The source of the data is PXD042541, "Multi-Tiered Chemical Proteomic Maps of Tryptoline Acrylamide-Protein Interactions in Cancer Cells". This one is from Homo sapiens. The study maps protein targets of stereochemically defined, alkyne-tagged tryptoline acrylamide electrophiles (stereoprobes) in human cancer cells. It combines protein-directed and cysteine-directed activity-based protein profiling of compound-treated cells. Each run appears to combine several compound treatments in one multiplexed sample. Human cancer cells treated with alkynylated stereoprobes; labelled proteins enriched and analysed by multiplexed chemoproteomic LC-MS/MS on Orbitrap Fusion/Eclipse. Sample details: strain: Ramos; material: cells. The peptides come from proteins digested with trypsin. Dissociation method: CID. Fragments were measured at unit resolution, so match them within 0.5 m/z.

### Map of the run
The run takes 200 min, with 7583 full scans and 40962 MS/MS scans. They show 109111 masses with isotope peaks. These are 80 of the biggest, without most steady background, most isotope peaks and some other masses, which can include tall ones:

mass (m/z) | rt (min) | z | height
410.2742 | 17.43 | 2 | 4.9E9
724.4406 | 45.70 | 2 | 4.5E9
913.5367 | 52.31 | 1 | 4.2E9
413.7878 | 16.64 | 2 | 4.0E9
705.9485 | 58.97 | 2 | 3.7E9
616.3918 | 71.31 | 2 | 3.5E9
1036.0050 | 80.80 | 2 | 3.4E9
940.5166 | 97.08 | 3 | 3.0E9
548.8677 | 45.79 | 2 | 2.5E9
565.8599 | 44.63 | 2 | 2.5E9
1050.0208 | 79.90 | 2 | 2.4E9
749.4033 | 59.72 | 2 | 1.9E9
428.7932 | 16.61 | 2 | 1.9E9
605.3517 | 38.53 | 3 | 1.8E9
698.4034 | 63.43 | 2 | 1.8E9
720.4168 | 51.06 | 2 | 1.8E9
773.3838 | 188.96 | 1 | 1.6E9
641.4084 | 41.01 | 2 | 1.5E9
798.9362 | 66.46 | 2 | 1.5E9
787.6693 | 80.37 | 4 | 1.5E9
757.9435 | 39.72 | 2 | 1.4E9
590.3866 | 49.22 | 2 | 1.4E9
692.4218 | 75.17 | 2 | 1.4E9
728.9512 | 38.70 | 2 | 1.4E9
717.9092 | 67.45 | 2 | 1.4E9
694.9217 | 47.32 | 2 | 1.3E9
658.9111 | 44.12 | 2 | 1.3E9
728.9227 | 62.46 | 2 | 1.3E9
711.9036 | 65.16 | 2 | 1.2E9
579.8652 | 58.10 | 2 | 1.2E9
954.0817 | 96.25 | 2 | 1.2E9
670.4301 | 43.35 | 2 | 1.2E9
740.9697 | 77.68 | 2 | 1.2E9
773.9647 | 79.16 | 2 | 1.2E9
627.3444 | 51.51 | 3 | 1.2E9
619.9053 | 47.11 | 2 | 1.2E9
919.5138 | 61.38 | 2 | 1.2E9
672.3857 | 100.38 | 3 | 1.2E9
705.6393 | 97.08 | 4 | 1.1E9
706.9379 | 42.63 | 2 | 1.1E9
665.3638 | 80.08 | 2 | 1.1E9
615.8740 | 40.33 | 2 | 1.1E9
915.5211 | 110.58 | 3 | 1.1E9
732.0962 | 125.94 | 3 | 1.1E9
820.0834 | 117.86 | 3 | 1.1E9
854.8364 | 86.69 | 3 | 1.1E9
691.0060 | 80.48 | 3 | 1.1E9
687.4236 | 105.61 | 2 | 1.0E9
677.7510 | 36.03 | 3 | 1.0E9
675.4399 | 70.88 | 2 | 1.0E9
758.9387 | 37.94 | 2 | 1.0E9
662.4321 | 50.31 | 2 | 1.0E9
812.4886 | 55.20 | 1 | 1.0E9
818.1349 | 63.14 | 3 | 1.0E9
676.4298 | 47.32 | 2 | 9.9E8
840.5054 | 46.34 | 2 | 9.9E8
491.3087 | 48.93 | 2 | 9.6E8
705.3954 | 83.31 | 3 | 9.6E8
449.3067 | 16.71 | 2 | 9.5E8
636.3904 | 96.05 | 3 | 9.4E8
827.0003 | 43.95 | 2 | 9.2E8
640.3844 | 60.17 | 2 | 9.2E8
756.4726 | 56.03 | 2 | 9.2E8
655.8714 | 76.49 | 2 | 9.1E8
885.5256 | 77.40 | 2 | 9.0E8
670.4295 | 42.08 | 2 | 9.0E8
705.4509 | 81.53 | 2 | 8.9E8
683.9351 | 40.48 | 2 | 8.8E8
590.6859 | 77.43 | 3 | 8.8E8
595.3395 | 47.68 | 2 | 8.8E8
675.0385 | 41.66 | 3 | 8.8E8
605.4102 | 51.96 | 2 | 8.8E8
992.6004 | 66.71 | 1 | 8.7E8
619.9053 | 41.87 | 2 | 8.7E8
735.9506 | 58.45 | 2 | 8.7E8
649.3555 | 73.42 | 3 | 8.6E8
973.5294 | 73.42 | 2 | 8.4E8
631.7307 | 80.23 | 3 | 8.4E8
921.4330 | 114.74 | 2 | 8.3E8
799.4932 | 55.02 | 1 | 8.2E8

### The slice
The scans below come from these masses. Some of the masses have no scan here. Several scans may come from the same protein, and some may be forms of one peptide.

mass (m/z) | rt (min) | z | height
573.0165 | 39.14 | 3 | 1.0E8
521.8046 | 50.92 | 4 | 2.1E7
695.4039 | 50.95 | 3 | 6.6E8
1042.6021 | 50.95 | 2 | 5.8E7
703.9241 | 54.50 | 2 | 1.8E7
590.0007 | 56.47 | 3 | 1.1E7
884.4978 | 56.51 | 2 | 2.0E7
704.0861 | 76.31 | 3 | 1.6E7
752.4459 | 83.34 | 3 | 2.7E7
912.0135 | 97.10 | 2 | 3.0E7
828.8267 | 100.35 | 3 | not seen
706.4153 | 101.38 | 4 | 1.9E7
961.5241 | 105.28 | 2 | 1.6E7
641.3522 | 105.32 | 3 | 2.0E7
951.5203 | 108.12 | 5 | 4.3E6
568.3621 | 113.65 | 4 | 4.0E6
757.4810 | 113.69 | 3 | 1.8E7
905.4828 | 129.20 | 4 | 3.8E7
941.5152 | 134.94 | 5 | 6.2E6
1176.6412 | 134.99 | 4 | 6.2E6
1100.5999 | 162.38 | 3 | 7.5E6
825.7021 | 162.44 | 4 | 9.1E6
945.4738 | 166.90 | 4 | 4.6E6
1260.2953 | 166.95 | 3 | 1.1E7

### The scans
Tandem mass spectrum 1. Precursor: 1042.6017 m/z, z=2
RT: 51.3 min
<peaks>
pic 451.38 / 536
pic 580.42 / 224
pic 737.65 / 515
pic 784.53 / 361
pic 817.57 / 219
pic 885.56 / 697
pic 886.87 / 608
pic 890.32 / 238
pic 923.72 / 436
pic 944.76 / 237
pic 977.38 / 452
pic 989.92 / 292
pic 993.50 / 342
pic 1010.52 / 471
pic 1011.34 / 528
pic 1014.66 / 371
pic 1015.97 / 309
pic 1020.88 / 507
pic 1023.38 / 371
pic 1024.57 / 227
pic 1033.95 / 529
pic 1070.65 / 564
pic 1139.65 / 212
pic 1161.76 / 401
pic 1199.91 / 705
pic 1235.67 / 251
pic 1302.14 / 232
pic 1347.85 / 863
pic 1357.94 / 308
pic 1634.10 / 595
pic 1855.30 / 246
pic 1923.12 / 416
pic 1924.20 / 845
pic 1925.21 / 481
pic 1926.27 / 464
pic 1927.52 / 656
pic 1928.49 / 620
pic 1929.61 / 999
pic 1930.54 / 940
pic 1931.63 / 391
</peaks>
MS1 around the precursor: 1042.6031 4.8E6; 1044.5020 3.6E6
Candidate peptides:
1) [TMTpro]-K[TMTpro]GEFETGFEK[TMTpro] - 99%
Peak identities:
| m/z | ion |
|---|---|
| 451.38 | y1 +K[TMTpro] |
| 580.42 | y2 +E |
| 784.53 | y4 +GF |
| 885.56 | y5 +T |
| 1014.66 | y6 +E |
| 1161.76 | y7 +F |
| 1347.85 | y9 +GE |
| 737.65 | b1 +[TMTpro]-K[TMTpro] |
| 923.72 | b3 +GE |
| 1070.65 | b4 +F |
| 1199.91 | b5 +E |
| 1357.94 | b7 +TG |
| 1634.10 | b9 +FE |
| 817.57 | b9++ |
| 1033.95 | prec-H2O++ |

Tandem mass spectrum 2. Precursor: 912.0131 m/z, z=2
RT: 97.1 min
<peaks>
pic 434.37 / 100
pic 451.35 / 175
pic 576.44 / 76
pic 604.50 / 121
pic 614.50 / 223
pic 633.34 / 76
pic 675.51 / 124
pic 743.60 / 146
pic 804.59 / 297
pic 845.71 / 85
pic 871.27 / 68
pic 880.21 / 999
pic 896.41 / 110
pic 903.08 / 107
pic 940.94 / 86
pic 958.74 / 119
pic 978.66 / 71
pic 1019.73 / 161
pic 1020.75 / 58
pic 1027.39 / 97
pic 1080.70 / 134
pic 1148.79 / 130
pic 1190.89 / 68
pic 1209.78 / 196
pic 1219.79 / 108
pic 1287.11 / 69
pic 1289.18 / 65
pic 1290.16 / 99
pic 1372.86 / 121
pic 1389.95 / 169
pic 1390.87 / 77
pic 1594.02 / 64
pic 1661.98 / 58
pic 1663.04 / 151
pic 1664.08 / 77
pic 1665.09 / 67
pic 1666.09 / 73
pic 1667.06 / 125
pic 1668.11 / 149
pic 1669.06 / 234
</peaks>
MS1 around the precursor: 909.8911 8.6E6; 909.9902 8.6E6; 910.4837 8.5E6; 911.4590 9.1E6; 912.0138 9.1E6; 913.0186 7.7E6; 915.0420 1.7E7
Candidate peptides:
1) [TMTpro]-EGLAELYEYK[TMTpro] - 99%
Peak identities:
| m/z | ion |
|---|---|
| 451.35 | y1 +K[TMTpro] |
| 614.50 | y2 +Y |
| 743.60 | y3 +E |
| 1019.73 | y5 +LY |
| 1148.79 | y6 +E |
| 1219.79 | y7 +A |
| 1389.95 | y9 +GL |
| 434.37 | b1 +[TMTpro]-E |
| 604.50 | b3 +GL |
| 675.51 | b4 +A |
| 804.59 | b5 +E |
| 1080.70 | b7 +LY |
| 1209.78 | b8 +E |
| 1372.86 | b9 +Y |
| 576.44 | a3 |
| 903.08 | prec-H2O++ |
| 1020.75 | y5 isotope |
| 1390.87 | y9 isotope |

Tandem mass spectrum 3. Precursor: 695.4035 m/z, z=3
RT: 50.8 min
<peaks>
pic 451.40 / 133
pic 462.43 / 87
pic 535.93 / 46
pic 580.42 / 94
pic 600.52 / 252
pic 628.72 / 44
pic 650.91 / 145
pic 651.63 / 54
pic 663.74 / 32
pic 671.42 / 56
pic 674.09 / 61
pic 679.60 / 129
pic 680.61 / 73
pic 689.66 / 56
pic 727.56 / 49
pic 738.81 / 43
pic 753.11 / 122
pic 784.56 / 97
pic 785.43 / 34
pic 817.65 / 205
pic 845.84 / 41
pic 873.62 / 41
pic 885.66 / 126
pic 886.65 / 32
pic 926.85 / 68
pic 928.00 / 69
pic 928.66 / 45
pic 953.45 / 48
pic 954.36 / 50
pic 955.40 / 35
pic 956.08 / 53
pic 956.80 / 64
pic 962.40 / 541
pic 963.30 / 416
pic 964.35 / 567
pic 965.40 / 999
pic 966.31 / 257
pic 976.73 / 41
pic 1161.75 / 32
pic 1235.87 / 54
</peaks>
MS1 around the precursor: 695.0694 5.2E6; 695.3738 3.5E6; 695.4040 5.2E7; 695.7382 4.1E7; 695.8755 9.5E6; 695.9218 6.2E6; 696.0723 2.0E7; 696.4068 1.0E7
The same neutral mass as scan 1, in a different charge state. Shared peaks include that scan's b9++, y1, y2, y4, y5 and y7.
Candidate peptides:
1) [TMTpro]-K[TMTpro]GEFETGFEK[TMTpro] - 99%
Peak identities:
| m/z | ion |
|---|---|
| 451.40 | y1 +K[TMTpro] |
| 580.42 | y2 +E |
| 727.56 | y3 +F |
| 784.56 | y4 +G |
| 885.66 | y5 +T |
| 1161.75 | y7 +FE |
| 462.43 | b3++ +[TMTpro]-K[TMTpro]GE |
| 535.93 | b4++ +F |
| 600.52 | b5++ +E |
| 650.91 | b6++ +T |
| 679.60 | b7++ +G |
| 753.11 | b8++ +F |
| 817.65 | b9++ +E |
| 689.66 | prec-H2O+++ |
| 785.43 | y4 isotope |
| 886.65 | y5 isotope |

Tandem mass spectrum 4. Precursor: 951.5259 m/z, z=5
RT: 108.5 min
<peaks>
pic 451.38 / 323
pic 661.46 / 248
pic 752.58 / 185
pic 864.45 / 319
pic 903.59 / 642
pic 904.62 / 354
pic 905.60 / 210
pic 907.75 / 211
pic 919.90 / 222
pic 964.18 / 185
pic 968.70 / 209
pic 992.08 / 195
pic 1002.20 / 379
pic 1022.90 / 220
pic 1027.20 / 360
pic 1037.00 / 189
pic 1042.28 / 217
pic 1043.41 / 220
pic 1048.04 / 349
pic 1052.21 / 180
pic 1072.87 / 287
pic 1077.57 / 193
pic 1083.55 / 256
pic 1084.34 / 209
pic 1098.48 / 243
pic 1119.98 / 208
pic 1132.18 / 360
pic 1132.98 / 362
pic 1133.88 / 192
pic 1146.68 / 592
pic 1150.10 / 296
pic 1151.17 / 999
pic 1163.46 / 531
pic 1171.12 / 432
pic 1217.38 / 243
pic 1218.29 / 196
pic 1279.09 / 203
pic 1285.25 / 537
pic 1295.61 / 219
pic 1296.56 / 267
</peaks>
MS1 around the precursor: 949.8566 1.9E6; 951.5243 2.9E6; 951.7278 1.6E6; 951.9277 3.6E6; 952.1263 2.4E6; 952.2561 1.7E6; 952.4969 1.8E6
Candidate peptides:
1) [TMTpro]-EQVLEPMLNGTDK[TMTpro]TPALISDYK[TMTpro]EYHTDTTVK[TMTpro] - 90%
Peak identities:
| m/z | ion |
|---|---|
| 451.38 | y1 +K[TMTpro] |
| 752.58 | y4 +TTV |
| 968.70 | y6 +TD |
| 1098.48 | y13++ |
| 1295.61 | y17++ |
| 1132.98 | y22+++ |
| 1171.12 | y23+++ +N |
| 661.46 | b3 +[TMTpro]-EQV |
| 903.59 | b5 +LE |
| 1083.55 | b14++ |
| 1119.98 | b22+++ |
| 1217.38 | b24+++ +EY |
| 1296.56 | b26+++ +HT |
| 904.62 | b5 isotope |

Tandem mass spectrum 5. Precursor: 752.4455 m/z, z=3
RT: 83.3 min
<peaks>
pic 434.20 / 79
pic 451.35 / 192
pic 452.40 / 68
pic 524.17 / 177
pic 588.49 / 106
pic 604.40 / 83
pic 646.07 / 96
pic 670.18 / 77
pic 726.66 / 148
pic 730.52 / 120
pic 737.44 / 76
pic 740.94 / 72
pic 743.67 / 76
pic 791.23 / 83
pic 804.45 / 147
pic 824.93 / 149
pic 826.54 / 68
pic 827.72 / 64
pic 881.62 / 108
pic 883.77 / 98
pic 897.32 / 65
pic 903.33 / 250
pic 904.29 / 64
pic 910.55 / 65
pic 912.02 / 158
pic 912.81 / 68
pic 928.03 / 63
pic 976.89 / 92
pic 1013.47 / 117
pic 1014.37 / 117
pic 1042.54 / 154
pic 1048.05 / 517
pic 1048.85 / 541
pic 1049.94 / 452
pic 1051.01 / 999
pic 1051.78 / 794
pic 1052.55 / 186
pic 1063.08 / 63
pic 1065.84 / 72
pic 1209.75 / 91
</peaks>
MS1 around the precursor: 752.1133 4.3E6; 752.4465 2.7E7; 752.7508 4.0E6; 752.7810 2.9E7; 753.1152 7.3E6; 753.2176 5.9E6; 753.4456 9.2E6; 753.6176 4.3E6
Relative to scan 2, the neutral mass is about 432.30 Da heavier. Recurring here: scan 2's b1, b3, b5, b8 and y1.
Candidate peptides:
1) [TMTpro]-EGLAELYEYK[TMTpro]K[TMTpro] - 99%
Peak identities:
| m/z | ion |
|---|---|
| 451.35 | y1 +K[TMTpro] |
| 883.77 | y2 +K[TMTpro] |
| 524.17 | y3++ +Y |
| 588.49 | y4++ +E |
| 670.18 | y5++ +Y |
| 726.66 | y6++ +L |
| 791.23 | y7++ +E |
| 826.54 | y8++ +A |
| 912.02 | y10++ +GL |
| 434.20 | b1 +[TMTpro]-E |
| 604.40 | b3 +GL |
| 804.45 | b5 +AE |
| 1209.75 | b8 +LYE |
| 903.33 | b10++ +YK[TMTpro] |
| 452.40 | y1 isotope |

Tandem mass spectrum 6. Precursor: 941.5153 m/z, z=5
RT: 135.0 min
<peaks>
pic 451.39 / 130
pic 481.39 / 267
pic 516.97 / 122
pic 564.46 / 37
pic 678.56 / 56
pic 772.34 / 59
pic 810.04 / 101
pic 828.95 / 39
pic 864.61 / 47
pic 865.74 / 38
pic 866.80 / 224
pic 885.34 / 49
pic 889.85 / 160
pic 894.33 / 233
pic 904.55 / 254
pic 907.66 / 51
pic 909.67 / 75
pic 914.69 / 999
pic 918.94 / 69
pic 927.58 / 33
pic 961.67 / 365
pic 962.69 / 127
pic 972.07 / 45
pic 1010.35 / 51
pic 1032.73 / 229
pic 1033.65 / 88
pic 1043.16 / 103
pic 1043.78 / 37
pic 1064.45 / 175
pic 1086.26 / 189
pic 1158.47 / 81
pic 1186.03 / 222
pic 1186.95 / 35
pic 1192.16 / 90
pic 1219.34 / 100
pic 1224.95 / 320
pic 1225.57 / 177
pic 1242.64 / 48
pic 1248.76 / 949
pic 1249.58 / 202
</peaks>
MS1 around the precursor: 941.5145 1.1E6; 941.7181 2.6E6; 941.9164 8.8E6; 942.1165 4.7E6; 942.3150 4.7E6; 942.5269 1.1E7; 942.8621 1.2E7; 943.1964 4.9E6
Candidate peptides:
1) [TMTpro]-GQQLVMMPNK[TMTpro]HNVEVLGILSDDVETDTVAPGENLK[TMTpro] - 90%
Peak identities:
| m/z | ion |
|---|---|
| 451.39 | y1 +K[TMTpro] |
| 564.46 | y2 +L |
| 678.56 | y3 +N |
| 864.61 | y5 +GE |
| 1032.73 | y7 +AP |
| 516.97 | y7++ |
| 1043.78 | b13++ |
| 866.80 | b18+++ |
| 904.55 | b19+++ +L |
| 1043.16 | b23+++ |
| 1086.26 | b24+++ +E |
| 1224.95 | b28+++ |
| 481.39 | y6++ or b6++ |
| 961.67 | y6 or b6 |
| 1248.76 | y29+++ or b29+++ |
| 1033.65 | y7 isotope |

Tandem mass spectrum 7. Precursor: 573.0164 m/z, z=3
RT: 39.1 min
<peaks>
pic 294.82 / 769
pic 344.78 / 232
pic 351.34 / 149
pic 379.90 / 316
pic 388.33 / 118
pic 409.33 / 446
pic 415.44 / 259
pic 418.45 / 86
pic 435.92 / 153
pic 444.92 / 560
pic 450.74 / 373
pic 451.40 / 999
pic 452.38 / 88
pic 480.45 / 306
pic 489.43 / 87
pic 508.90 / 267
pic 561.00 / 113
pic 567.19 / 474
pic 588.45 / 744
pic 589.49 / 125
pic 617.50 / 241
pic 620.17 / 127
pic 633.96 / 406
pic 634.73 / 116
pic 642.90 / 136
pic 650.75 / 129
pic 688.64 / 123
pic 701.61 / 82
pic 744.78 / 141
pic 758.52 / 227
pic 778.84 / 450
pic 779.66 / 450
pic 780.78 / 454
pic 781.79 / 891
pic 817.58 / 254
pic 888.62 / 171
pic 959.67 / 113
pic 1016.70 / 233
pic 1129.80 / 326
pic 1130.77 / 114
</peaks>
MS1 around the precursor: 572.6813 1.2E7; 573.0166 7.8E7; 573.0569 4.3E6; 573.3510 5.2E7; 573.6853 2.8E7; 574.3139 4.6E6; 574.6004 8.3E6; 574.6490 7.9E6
Candidate peptides:
1) [TMTpro]-LAQAEAAGLHK[TMTpro] - 99%
Peak identities:
| m/z | ion |
|---|---|
| 451.40 | y1 +K[TMTpro] |
| 588.45 | y2 +H |
| 294.82 | y2++ |
| 701.61 | y3 +L |
| 351.34 | y3++ |
| 758.52 | y4 +G |
| 379.90 | y4++ |
| 415.44 | y5++ +A |
| 450.74 | y6++ +A |
| 650.75 | y10++ |
| 418.45 | b1 +[TMTpro]-L |
| 489.43 | b2 +A |
| 617.50 | b3 +Q |
| 688.64 | b4 +A |
| 344.78 | b4++ |
| 817.58 | b5 +E |
| 409.33 | b5++ |
| 888.62 | b6 +A |
| 444.92 | b6++ |
| 959.67 | b7 +A |
| 480.45 | b7++ |
| 1016.70 | b8 +G |
| 508.90 | b8++ |
| 1129.80 | b9 +L |
| 633.96 | b10++ +H |
| 435.92 | b6-H2O++ |
| 567.19 | prec-H2O+++ |
| 452.38 | y1 isotope |
| 1130.77 | b9 isotope |

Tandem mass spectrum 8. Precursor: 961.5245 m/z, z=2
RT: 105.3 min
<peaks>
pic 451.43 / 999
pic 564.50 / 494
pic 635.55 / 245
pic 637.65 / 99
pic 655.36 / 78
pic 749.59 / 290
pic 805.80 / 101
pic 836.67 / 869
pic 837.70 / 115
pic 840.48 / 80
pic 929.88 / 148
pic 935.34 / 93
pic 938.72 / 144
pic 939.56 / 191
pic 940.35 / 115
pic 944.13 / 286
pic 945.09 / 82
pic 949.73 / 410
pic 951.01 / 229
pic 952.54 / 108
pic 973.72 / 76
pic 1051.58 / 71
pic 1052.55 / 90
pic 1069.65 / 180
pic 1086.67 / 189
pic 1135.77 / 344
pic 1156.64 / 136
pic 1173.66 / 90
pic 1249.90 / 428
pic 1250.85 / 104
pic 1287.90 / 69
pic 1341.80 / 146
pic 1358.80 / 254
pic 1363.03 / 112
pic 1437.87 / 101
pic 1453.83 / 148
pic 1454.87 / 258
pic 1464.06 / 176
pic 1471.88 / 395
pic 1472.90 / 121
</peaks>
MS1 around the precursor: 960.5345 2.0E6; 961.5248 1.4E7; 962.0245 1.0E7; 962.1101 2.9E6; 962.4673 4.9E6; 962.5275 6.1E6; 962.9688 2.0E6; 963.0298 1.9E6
Candidate peptides:
1) NQSETLNWLSNAIK[TMTpro] - 99%
Peak identities:
| m/z | ion |
|---|---|
| 451.43 | y1 +K[TMTpro] |
| 564.50 | y2 +I |
| 635.55 | y3 +A |
| 749.59 | y4 +N |
| 836.67 | y5 +S |
| 949.73 | y6 +L |
| 1135.77 | y7 +W |
| 1249.90 | y8 +N |
| 1363.03 | y9 +L |
| 1464.06 | y10 +T |
| 840.48 | y12++ +SE |
| 973.72 | b8 |
| 1086.67 | b9 +L |
| 1173.66 | b10 +S |
| 1287.90 | b11 +N |
| 1358.80 | b12 +A |
| 1471.88 | b13 +I |
| 655.36 | b6-H2O |
| 1069.65 | b9-NH3 |
| 1156.64 | b10-NH3 |
| 1341.80 | b12-NH3 |
| 1453.83 | b13-H2O |
| 1454.87 | b13-NH3 |
| 952.54 | prec-H2O++ |
| 837.70 | y5 isotope |
| 1250.85 | y8 isotope |
| 1472.90 | b13 isotope |

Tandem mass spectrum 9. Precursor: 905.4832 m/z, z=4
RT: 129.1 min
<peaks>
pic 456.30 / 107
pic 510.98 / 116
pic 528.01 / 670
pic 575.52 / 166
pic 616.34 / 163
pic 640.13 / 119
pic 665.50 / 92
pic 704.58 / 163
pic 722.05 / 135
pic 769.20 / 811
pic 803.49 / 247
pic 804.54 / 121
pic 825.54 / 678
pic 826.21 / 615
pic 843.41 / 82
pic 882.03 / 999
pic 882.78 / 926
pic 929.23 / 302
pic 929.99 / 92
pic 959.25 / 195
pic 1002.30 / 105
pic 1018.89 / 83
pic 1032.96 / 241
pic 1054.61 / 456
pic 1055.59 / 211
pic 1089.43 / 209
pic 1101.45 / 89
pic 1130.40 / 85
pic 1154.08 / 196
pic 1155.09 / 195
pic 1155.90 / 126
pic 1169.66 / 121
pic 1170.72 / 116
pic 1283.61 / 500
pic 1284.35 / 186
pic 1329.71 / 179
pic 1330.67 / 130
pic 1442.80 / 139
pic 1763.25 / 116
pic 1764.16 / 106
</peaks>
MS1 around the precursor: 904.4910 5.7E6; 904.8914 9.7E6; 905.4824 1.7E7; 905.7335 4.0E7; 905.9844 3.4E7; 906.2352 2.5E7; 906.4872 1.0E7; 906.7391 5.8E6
Candidate peptides:
1) [TMTpro]-LK[TMTpro]GIEEEEILPGFILC[Carbamidomethyl]DPNNLC[Carbamidomethyl]HSGR - 99%
Peak identities:
| m/z | ion |
|---|---|
| 456.30 | y4 |
| 616.34 | y5 +C[Carbamidomethyl] |
| 843.41 | y7 +NL |
| 1054.61 | y9 +PN |
| 528.01 | y9++ |
| 1169.66 | y10 +D |
| 1329.71 | y11 +C[Carbamidomethyl] |
| 665.50 | y11++ |
| 1442.80 | y12 +L |
| 722.05 | y12++ |
| 929.23 | y16++ |
| 510.98 | b4++ |
| 575.52 | b5++ +E |
| 640.13 | b6++ +E |
| 704.58 | b7++ +E |
| 769.20 | b8++ +E |
| 1763.25 | b10 +IL |
| 882.03 | b10++ |
| 959.25 | b12++ +PG |
| 1032.96 | b13++ +F |
| 1089.43 | b14++ +I |
| 1283.61 | b17++ +LC[Carbamidomethyl]D |
| 1130.40 | b24+++ |
| 825.54 | b9++ or y7-H2O |
| 1055.59 | y9 isotope |
| 1330.67 | y11 isotope |
| 1764.16 | b10 isotope |

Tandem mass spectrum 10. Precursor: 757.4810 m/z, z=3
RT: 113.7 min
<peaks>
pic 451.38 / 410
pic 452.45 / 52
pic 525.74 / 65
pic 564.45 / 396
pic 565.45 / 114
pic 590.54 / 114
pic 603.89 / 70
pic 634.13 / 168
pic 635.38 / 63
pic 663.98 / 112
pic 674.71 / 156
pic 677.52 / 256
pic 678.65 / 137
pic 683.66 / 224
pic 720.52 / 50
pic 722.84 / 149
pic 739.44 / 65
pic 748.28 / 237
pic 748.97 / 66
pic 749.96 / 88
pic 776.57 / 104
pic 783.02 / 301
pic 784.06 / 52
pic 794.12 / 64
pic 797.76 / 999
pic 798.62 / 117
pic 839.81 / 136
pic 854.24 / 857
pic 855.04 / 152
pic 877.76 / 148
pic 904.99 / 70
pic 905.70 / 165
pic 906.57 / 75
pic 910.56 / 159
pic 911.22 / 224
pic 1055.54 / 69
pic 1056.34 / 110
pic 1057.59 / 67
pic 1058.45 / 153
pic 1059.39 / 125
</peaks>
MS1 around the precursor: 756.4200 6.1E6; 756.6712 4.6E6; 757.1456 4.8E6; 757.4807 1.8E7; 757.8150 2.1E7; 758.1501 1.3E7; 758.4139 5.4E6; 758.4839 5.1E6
Candidate peptides:
1) [TMTpro]-K[TMTpro]EALESVEVLIK[TMTpro] - 99%
Peak identities:
| m/z | ion |
|---|---|
| 451.38 | y1 +K[TMTpro] |
| 564.45 | y2 +I |
| 677.52 | y3 +L |
| 776.57 | y4 +V |
| 905.70 | y5 +E |
| 590.54 | b5++ |
| 634.13 | b6++ +S |
| 683.66 | b7++ +V |
| 748.28 | b8++ +E |
| 797.76 | b9++ +V |
| 854.24 | b10++ +L |
| 910.56 | b11++ +I |
| 674.71 | b7-H2O++ |
| 452.45 | y1 isotope |
| 565.45 | y2 isotope |
| 678.65 | y3 isotope |
| 906.57 | y5 isotope |

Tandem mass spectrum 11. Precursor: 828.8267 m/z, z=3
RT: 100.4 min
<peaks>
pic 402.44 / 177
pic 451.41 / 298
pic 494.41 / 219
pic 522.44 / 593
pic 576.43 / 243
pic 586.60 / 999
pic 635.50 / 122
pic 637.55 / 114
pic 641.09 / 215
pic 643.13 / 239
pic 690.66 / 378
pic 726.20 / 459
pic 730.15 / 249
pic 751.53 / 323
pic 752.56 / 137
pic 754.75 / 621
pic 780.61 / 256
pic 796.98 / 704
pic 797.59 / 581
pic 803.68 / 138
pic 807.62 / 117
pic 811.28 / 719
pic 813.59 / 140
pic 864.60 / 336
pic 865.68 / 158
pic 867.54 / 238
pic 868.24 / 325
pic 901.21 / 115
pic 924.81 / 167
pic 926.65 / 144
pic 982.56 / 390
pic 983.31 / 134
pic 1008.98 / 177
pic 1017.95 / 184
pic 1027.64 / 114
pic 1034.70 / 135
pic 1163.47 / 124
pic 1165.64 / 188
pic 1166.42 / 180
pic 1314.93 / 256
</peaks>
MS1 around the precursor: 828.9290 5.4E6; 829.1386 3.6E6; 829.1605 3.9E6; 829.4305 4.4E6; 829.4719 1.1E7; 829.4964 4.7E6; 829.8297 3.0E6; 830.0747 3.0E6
Candidate peptides:
1) [TMTpro]-K[TMTpro]EGLDEVAGIINDAK[TMTpro] - 99%
Peak identities:
| m/z | ion |
|---|---|
| 451.41 | y1 +K[TMTpro] |
| 522.44 | y2 +A |
| 637.55 | y3 +D |
| 751.53 | y4 +N |
| 864.60 | y5 +I |
| 1034.70 | y7 +GI |
| 576.43 | b5++ |
| 641.09 | b6++ +E |
| 690.66 | b7++ +V |
| 726.20 | b8++ +A |
| 754.75 | b9++ +G |
| 811.28 | b10++ +I |
| 867.54 | b11++ +I |
| 924.81 | b12++ +N |
| 1017.95 | b14++ +DA |
| 752.56 | y4 isotope |
| 865.68 | y5 isotope |

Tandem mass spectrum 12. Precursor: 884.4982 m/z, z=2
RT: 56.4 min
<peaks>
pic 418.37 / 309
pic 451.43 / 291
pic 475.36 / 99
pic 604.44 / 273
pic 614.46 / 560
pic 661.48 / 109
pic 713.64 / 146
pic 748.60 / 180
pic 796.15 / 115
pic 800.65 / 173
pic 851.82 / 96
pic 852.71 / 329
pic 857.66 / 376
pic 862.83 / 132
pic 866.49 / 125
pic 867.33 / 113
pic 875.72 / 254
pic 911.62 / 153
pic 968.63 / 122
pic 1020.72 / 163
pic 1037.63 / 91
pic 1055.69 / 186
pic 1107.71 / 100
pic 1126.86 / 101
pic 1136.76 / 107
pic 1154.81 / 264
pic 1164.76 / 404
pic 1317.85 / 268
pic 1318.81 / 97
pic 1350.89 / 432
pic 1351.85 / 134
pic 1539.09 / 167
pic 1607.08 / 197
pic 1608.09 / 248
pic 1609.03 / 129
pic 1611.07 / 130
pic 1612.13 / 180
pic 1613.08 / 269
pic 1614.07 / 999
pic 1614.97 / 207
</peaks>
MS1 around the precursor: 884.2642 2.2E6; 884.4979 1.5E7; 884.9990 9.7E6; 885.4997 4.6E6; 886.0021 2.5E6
Candidate peptides:
1) [TMTpro]-LGEGSYGSVYK[TMTpro] - 99%
Peak identities:
| m/z | ion |
|---|---|
| 451.43 | y1 +K[TMTpro] |
| 614.46 | y2 +Y |
| 713.64 | y3 +V |
| 800.65 | y4 +S |
| 857.66 | y5 +G |
| 1020.72 | y6 +Y |
| 1107.71 | y7 +S |
| 1164.76 | y8 +G |
| 1350.89 | y10 +GE |
| 418.37 | b1 +[TMTpro]-L |
| 475.36 | b2 +G |
| 604.44 | b3 +E |
| 661.48 | b4 +G |
| 748.60 | b5 +S |
| 911.62 | b6 +Y |
| 968.63 | b7 +G |
| 1055.69 | b8 +S |
| 1154.81 | b9 +V |
| 1317.85 | b10 +Y |
| 1037.63 | b8-H2O |
| 1136.76 | b9-H2O |
| 875.72 | prec-H2O++ |
| 1318.81 | b10 isotope |
| 1351.85 | y10 isotope |

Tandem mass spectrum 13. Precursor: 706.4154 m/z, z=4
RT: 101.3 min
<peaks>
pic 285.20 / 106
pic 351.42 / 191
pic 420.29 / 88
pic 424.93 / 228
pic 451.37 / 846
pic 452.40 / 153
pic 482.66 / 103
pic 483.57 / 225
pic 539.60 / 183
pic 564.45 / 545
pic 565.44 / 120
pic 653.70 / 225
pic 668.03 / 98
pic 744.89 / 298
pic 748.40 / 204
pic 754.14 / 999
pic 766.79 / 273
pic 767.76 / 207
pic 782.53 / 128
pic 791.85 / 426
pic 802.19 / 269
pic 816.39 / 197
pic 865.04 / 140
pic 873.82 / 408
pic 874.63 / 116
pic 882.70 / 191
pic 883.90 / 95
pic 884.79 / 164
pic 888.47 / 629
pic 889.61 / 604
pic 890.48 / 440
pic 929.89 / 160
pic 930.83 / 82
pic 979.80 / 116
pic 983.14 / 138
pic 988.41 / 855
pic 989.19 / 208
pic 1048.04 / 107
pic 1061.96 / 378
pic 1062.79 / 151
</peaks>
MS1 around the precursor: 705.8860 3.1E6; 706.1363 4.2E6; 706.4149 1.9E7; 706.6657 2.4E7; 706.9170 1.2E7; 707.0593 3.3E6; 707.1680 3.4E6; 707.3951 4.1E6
Candidate peptides:
1) [TMTpro]-DLK[TMTpro]PENILVDNDFHIK[TMTpro] - 99%
Peak identities:
| m/z | ion |
|---|---|
| 451.37 | y1 +K[TMTpro] |
| 564.45 | y2 +I |
| 351.42 | y3++ +H |
| 424.93 | y4++ +F |
| 539.60 | y6++ +ND |
| 929.89 | y13++ |
| 802.19 | y15+++ +LK[TMTpro] |
| 420.29 | b1 +[TMTpro]-D |
| 483.57 | b3++ +LK[TMTpro] |
| 653.70 | b6++ +PEN |
| 766.79 | b8++ +IL |
| 873.82 | b10++ +VD |
| 988.41 | b12++ +ND |
| 1061.96 | b13++ +F |
| 754.14 | b14+++ +H |
| 791.85 | b15+++ +I |
| 816.39 | y11++ or b9++ |
| 452.40 | y1 isotope |
| 565.44 | y2 isotope |

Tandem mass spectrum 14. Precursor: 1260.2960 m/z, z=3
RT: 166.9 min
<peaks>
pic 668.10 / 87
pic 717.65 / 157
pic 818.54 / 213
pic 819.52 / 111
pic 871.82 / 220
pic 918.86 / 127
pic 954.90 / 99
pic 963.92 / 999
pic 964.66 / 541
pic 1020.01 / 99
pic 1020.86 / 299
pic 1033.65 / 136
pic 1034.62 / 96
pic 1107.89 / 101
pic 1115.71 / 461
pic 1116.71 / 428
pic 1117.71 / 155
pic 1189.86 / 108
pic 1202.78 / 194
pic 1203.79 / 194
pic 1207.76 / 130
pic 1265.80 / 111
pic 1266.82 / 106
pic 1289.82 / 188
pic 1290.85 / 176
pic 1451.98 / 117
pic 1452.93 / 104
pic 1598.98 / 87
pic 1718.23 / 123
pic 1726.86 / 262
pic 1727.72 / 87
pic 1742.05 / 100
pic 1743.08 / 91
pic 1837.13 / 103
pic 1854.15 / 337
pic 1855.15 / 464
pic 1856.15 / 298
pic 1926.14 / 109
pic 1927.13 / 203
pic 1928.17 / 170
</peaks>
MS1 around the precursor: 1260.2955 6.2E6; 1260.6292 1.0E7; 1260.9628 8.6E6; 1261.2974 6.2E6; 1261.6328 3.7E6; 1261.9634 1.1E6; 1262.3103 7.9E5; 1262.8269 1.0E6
Candidate peptides:
1) [TMTpro]-WLNDAETMSVDSSLPSPNQLSSPSLGFDGLPGR - 90%
Peak identities:
| m/z | ion |
|---|---|
| 818.54 | y8 |
| 1115.71 | y11 +PSL |
| 1202.78 | y12 +S |
| 1289.82 | y13 +S |
| 1742.05 | y17 |
| 871.82 | y17++ |
| 1926.14 | y19 +PS |
| 963.92 | y19++ |
| 1033.65 | b6 |
| 1265.80 | b8 +TM |
| 1451.98 | b10 +SV |
| 1854.15 | b14 |
| 819.52 | y8 isotope |
| 1034.62 | b6 isotope |
| 1266.82 | b8 isotope |
| 1290.85 | y13 isotope |
| 1452.93 | b10 isotope |
| 1743.08 | y17 isotope |
| 1855.15 | b14 isotope |

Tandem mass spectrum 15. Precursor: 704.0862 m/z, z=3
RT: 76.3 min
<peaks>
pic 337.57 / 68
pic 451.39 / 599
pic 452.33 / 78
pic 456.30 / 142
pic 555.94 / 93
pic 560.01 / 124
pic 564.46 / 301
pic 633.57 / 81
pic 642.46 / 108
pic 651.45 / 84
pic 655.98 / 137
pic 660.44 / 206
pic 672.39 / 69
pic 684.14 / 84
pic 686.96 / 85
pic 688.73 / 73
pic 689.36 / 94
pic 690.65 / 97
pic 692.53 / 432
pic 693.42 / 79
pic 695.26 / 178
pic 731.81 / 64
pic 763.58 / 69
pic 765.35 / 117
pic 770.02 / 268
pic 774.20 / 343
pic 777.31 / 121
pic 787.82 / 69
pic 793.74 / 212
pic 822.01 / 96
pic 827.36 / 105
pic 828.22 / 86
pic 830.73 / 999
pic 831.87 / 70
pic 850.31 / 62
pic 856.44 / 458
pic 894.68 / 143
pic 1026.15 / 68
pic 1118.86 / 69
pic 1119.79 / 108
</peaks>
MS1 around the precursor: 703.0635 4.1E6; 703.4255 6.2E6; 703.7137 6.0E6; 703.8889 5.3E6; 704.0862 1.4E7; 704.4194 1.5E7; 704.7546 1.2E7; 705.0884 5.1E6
Candidate peptides:
1) DALRPPLQNINSVQLK[TMTpro] - 90%
Peak identities:
| m/z | ion |
|---|---|
| 451.39 | y1 +K[TMTpro] |
| 564.46 | y2 +L |
| 692.53 | y3 +Q |
| 642.46 | y14+++ |
| 456.30 | b4 |
| 763.58 | b7 +PPL |
| 1118.86 | b10 +QNI |
| 560.01 | b10++ |
| 660.44 | b12++ +NS |
| 774.20 | b14++ +VQ |
| 830.73 | b15++ +L |
| 651.45 | b12-H2O++ |
| 452.33 | y1 isotope |
| 693.42 | y3 isotope |

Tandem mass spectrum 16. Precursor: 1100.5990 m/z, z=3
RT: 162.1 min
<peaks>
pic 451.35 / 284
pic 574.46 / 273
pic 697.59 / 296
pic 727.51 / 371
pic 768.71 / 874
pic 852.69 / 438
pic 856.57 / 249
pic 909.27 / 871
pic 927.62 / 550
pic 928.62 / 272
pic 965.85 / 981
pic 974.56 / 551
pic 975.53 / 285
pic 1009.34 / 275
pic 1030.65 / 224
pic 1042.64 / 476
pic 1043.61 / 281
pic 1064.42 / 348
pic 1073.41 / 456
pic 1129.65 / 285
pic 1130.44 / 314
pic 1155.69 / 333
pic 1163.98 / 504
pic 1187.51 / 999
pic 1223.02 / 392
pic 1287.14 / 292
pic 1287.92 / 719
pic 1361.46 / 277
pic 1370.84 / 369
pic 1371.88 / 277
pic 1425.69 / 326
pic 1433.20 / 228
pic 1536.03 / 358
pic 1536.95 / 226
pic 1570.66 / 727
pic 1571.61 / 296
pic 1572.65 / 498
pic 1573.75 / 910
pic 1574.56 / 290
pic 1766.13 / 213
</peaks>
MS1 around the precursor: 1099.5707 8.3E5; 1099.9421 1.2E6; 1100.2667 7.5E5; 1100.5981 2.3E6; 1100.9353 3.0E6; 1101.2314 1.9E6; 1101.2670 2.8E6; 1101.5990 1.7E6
Candidate peptides:
1) [TMTpro]-MFFEDEK[TMTpro]PALLSQIDAEFEK[TMTpro] - 99%
Peak identities:
| m/z | ion |
|---|---|
| 451.35 | y1 +K[TMTpro] |
| 727.51 | y3 +FE |
| 856.57 | y4 +E |
| 927.62 | y5 +A |
| 1042.64 | y6 +D |
| 1155.69 | y7 +I |
| 1370.84 | y9 +SQ |
| 1163.98 | y15++ |
| 1433.20 | y19++ |
| 974.56 | b5 |
| 1536.03 | b7 +EK[TMTpro] |
| 768.71 | b7++ |
| 852.69 | b9++ +PA |
| 909.27 | b10++ +L |
| 965.85 | b11++ +L |
| 1009.34 | b12++ +S |
| 1073.41 | b13++ +Q |
| 1129.65 | b14++ +I |
| 1187.51 | b15++ +D |
| 1223.02 | b16++ +A |
| 1287.14 | b17++ +E |
| 1425.69 | b19++ +FE |
| 928.62 | y5 isotope |
| 975.53 | b5 isotope |
| 1043.61 | y6 isotope |
| 1371.88 | y9 isotope |
| 1536.95 | b7 isotope |

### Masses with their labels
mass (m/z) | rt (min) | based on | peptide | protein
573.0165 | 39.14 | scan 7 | [TMTpro]-LAQAEAAGLHK[TMTpro] | TOP2B
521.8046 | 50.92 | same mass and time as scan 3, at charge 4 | [TMTpro]-K[TMTpro]GEFETGFEK[TMTpro] | GSPT1 (or a close relative)
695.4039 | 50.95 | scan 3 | [TMTpro]-K[TMTpro]GEFETGFEK[TMTpro] | GSPT1 (or a close relative)
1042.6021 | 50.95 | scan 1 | [TMTpro]-K[TMTpro]GEFETGFEK[TMTpro] | GSPT1 (or a close relative)
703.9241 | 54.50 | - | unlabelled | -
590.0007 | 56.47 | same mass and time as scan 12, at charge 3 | [TMTpro]-LGEGSYGSVYK[TMTpro] | STK4
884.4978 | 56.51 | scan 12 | [TMTpro]-LGEGSYGSVYK[TMTpro] | STK4
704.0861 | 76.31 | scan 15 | DALRPPLQNINSVQLK[TMTpro] | CKAP5
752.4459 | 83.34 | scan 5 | [TMTpro]-EGLAELYEYK[TMTpro]K[TMTpro] | CKAP5
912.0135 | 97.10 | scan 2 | [TMTpro]-EGLAELYEYK[TMTpro] | CKAP5
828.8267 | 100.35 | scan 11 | [TMTpro]-K[TMTpro]EGLDEVAGIINDAK[TMTpro] | CKAP5
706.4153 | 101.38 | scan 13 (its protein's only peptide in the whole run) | [TMTpro]-DLK[TMTpro]PENILVDNDFHIK[TMTpro] | RIPK1 (rests on one peptide)
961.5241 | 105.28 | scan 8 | NQSETLNWLSNAIK[TMTpro] | CKAP5
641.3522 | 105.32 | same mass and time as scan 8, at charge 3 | NQSETLNWLSNAIK[TMTpro] | CKAP5
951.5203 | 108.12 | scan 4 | [TMTpro]-EQVLEPMLNGTDK[TMTpro]TPALISDYK[TMTpro]EYHTDTTVK[TMTpro] | TOP2B
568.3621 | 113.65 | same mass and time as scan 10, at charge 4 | [TMTpro]-K[TMTpro]EALESVEVLIK[TMTpro] | CKAP5
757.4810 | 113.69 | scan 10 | [TMTpro]-K[TMTpro]EALESVEVLIK[TMTpro] | CKAP5
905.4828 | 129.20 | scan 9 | [TMTpro]-LK[TMTpro]GIEEEEILPGFILC[Carbamidomethyl]DPNNLC[Carbamidomethyl]HSGR | GSPT1
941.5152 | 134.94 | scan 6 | [TMTpro]-GQQLVMMPNK[TMTpro]HNVEVLGILSDDVETDTVAPGENLK[TMTpro] | GSPT1
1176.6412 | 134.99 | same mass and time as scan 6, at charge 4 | [TMTpro]-GQQLVMMPNK[TMTpro]HNVEVLGILSDDVETDTVAPGENLK[TMTpro] | GSPT1
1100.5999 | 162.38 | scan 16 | [TMTpro]-MFFEDEK[TMTpro]PALLSQIDAEFEK[TMTpro] | CKAP5
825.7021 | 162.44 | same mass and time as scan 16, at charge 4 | [TMTpro]-MFFEDEK[TMTpro]PALLSQIDAEFEK[TMTpro] | CKAP5
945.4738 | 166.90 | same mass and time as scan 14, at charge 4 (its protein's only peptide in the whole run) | [TMTpro]-WLNDAETMSVDSSLPSPNQLSSPSLGFDGLPGR | POU2F2 (rests on one peptide)
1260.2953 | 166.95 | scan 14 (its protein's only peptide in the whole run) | [TMTpro]-WLNDAETMSVDSSLPSPNQLSSPSLGFDGLPGR | POU2F2 (rests on one peptide)

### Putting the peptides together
- Scans 1, 3, 6 and 9: 3 peptides of Eukaryotic peptide chain release factor GTP-binding subunit ERF3A (GSPT1, P15170). These scans cover residues 187-196, 329-363 and 366-391 of its 499 residues. 1 of the peptides could also come from a close relative.
- Scans 2, 5, 8, 10, 11, 15 and 16: 7 peptides of Cytoskeleton-associated protein 5 (CKAP5, Q14008). These scans cover residues 197-212, 297-308, 731-744, 792-811, 878-892 and 1848-1858 of its 2032 residues.
- Scans 4 and 7: 2 peptides of DNA topoisomerase 2-beta (TOP2B, Q02880). These scans cover residues 958-988 and 998-1008 of its 1626 residues.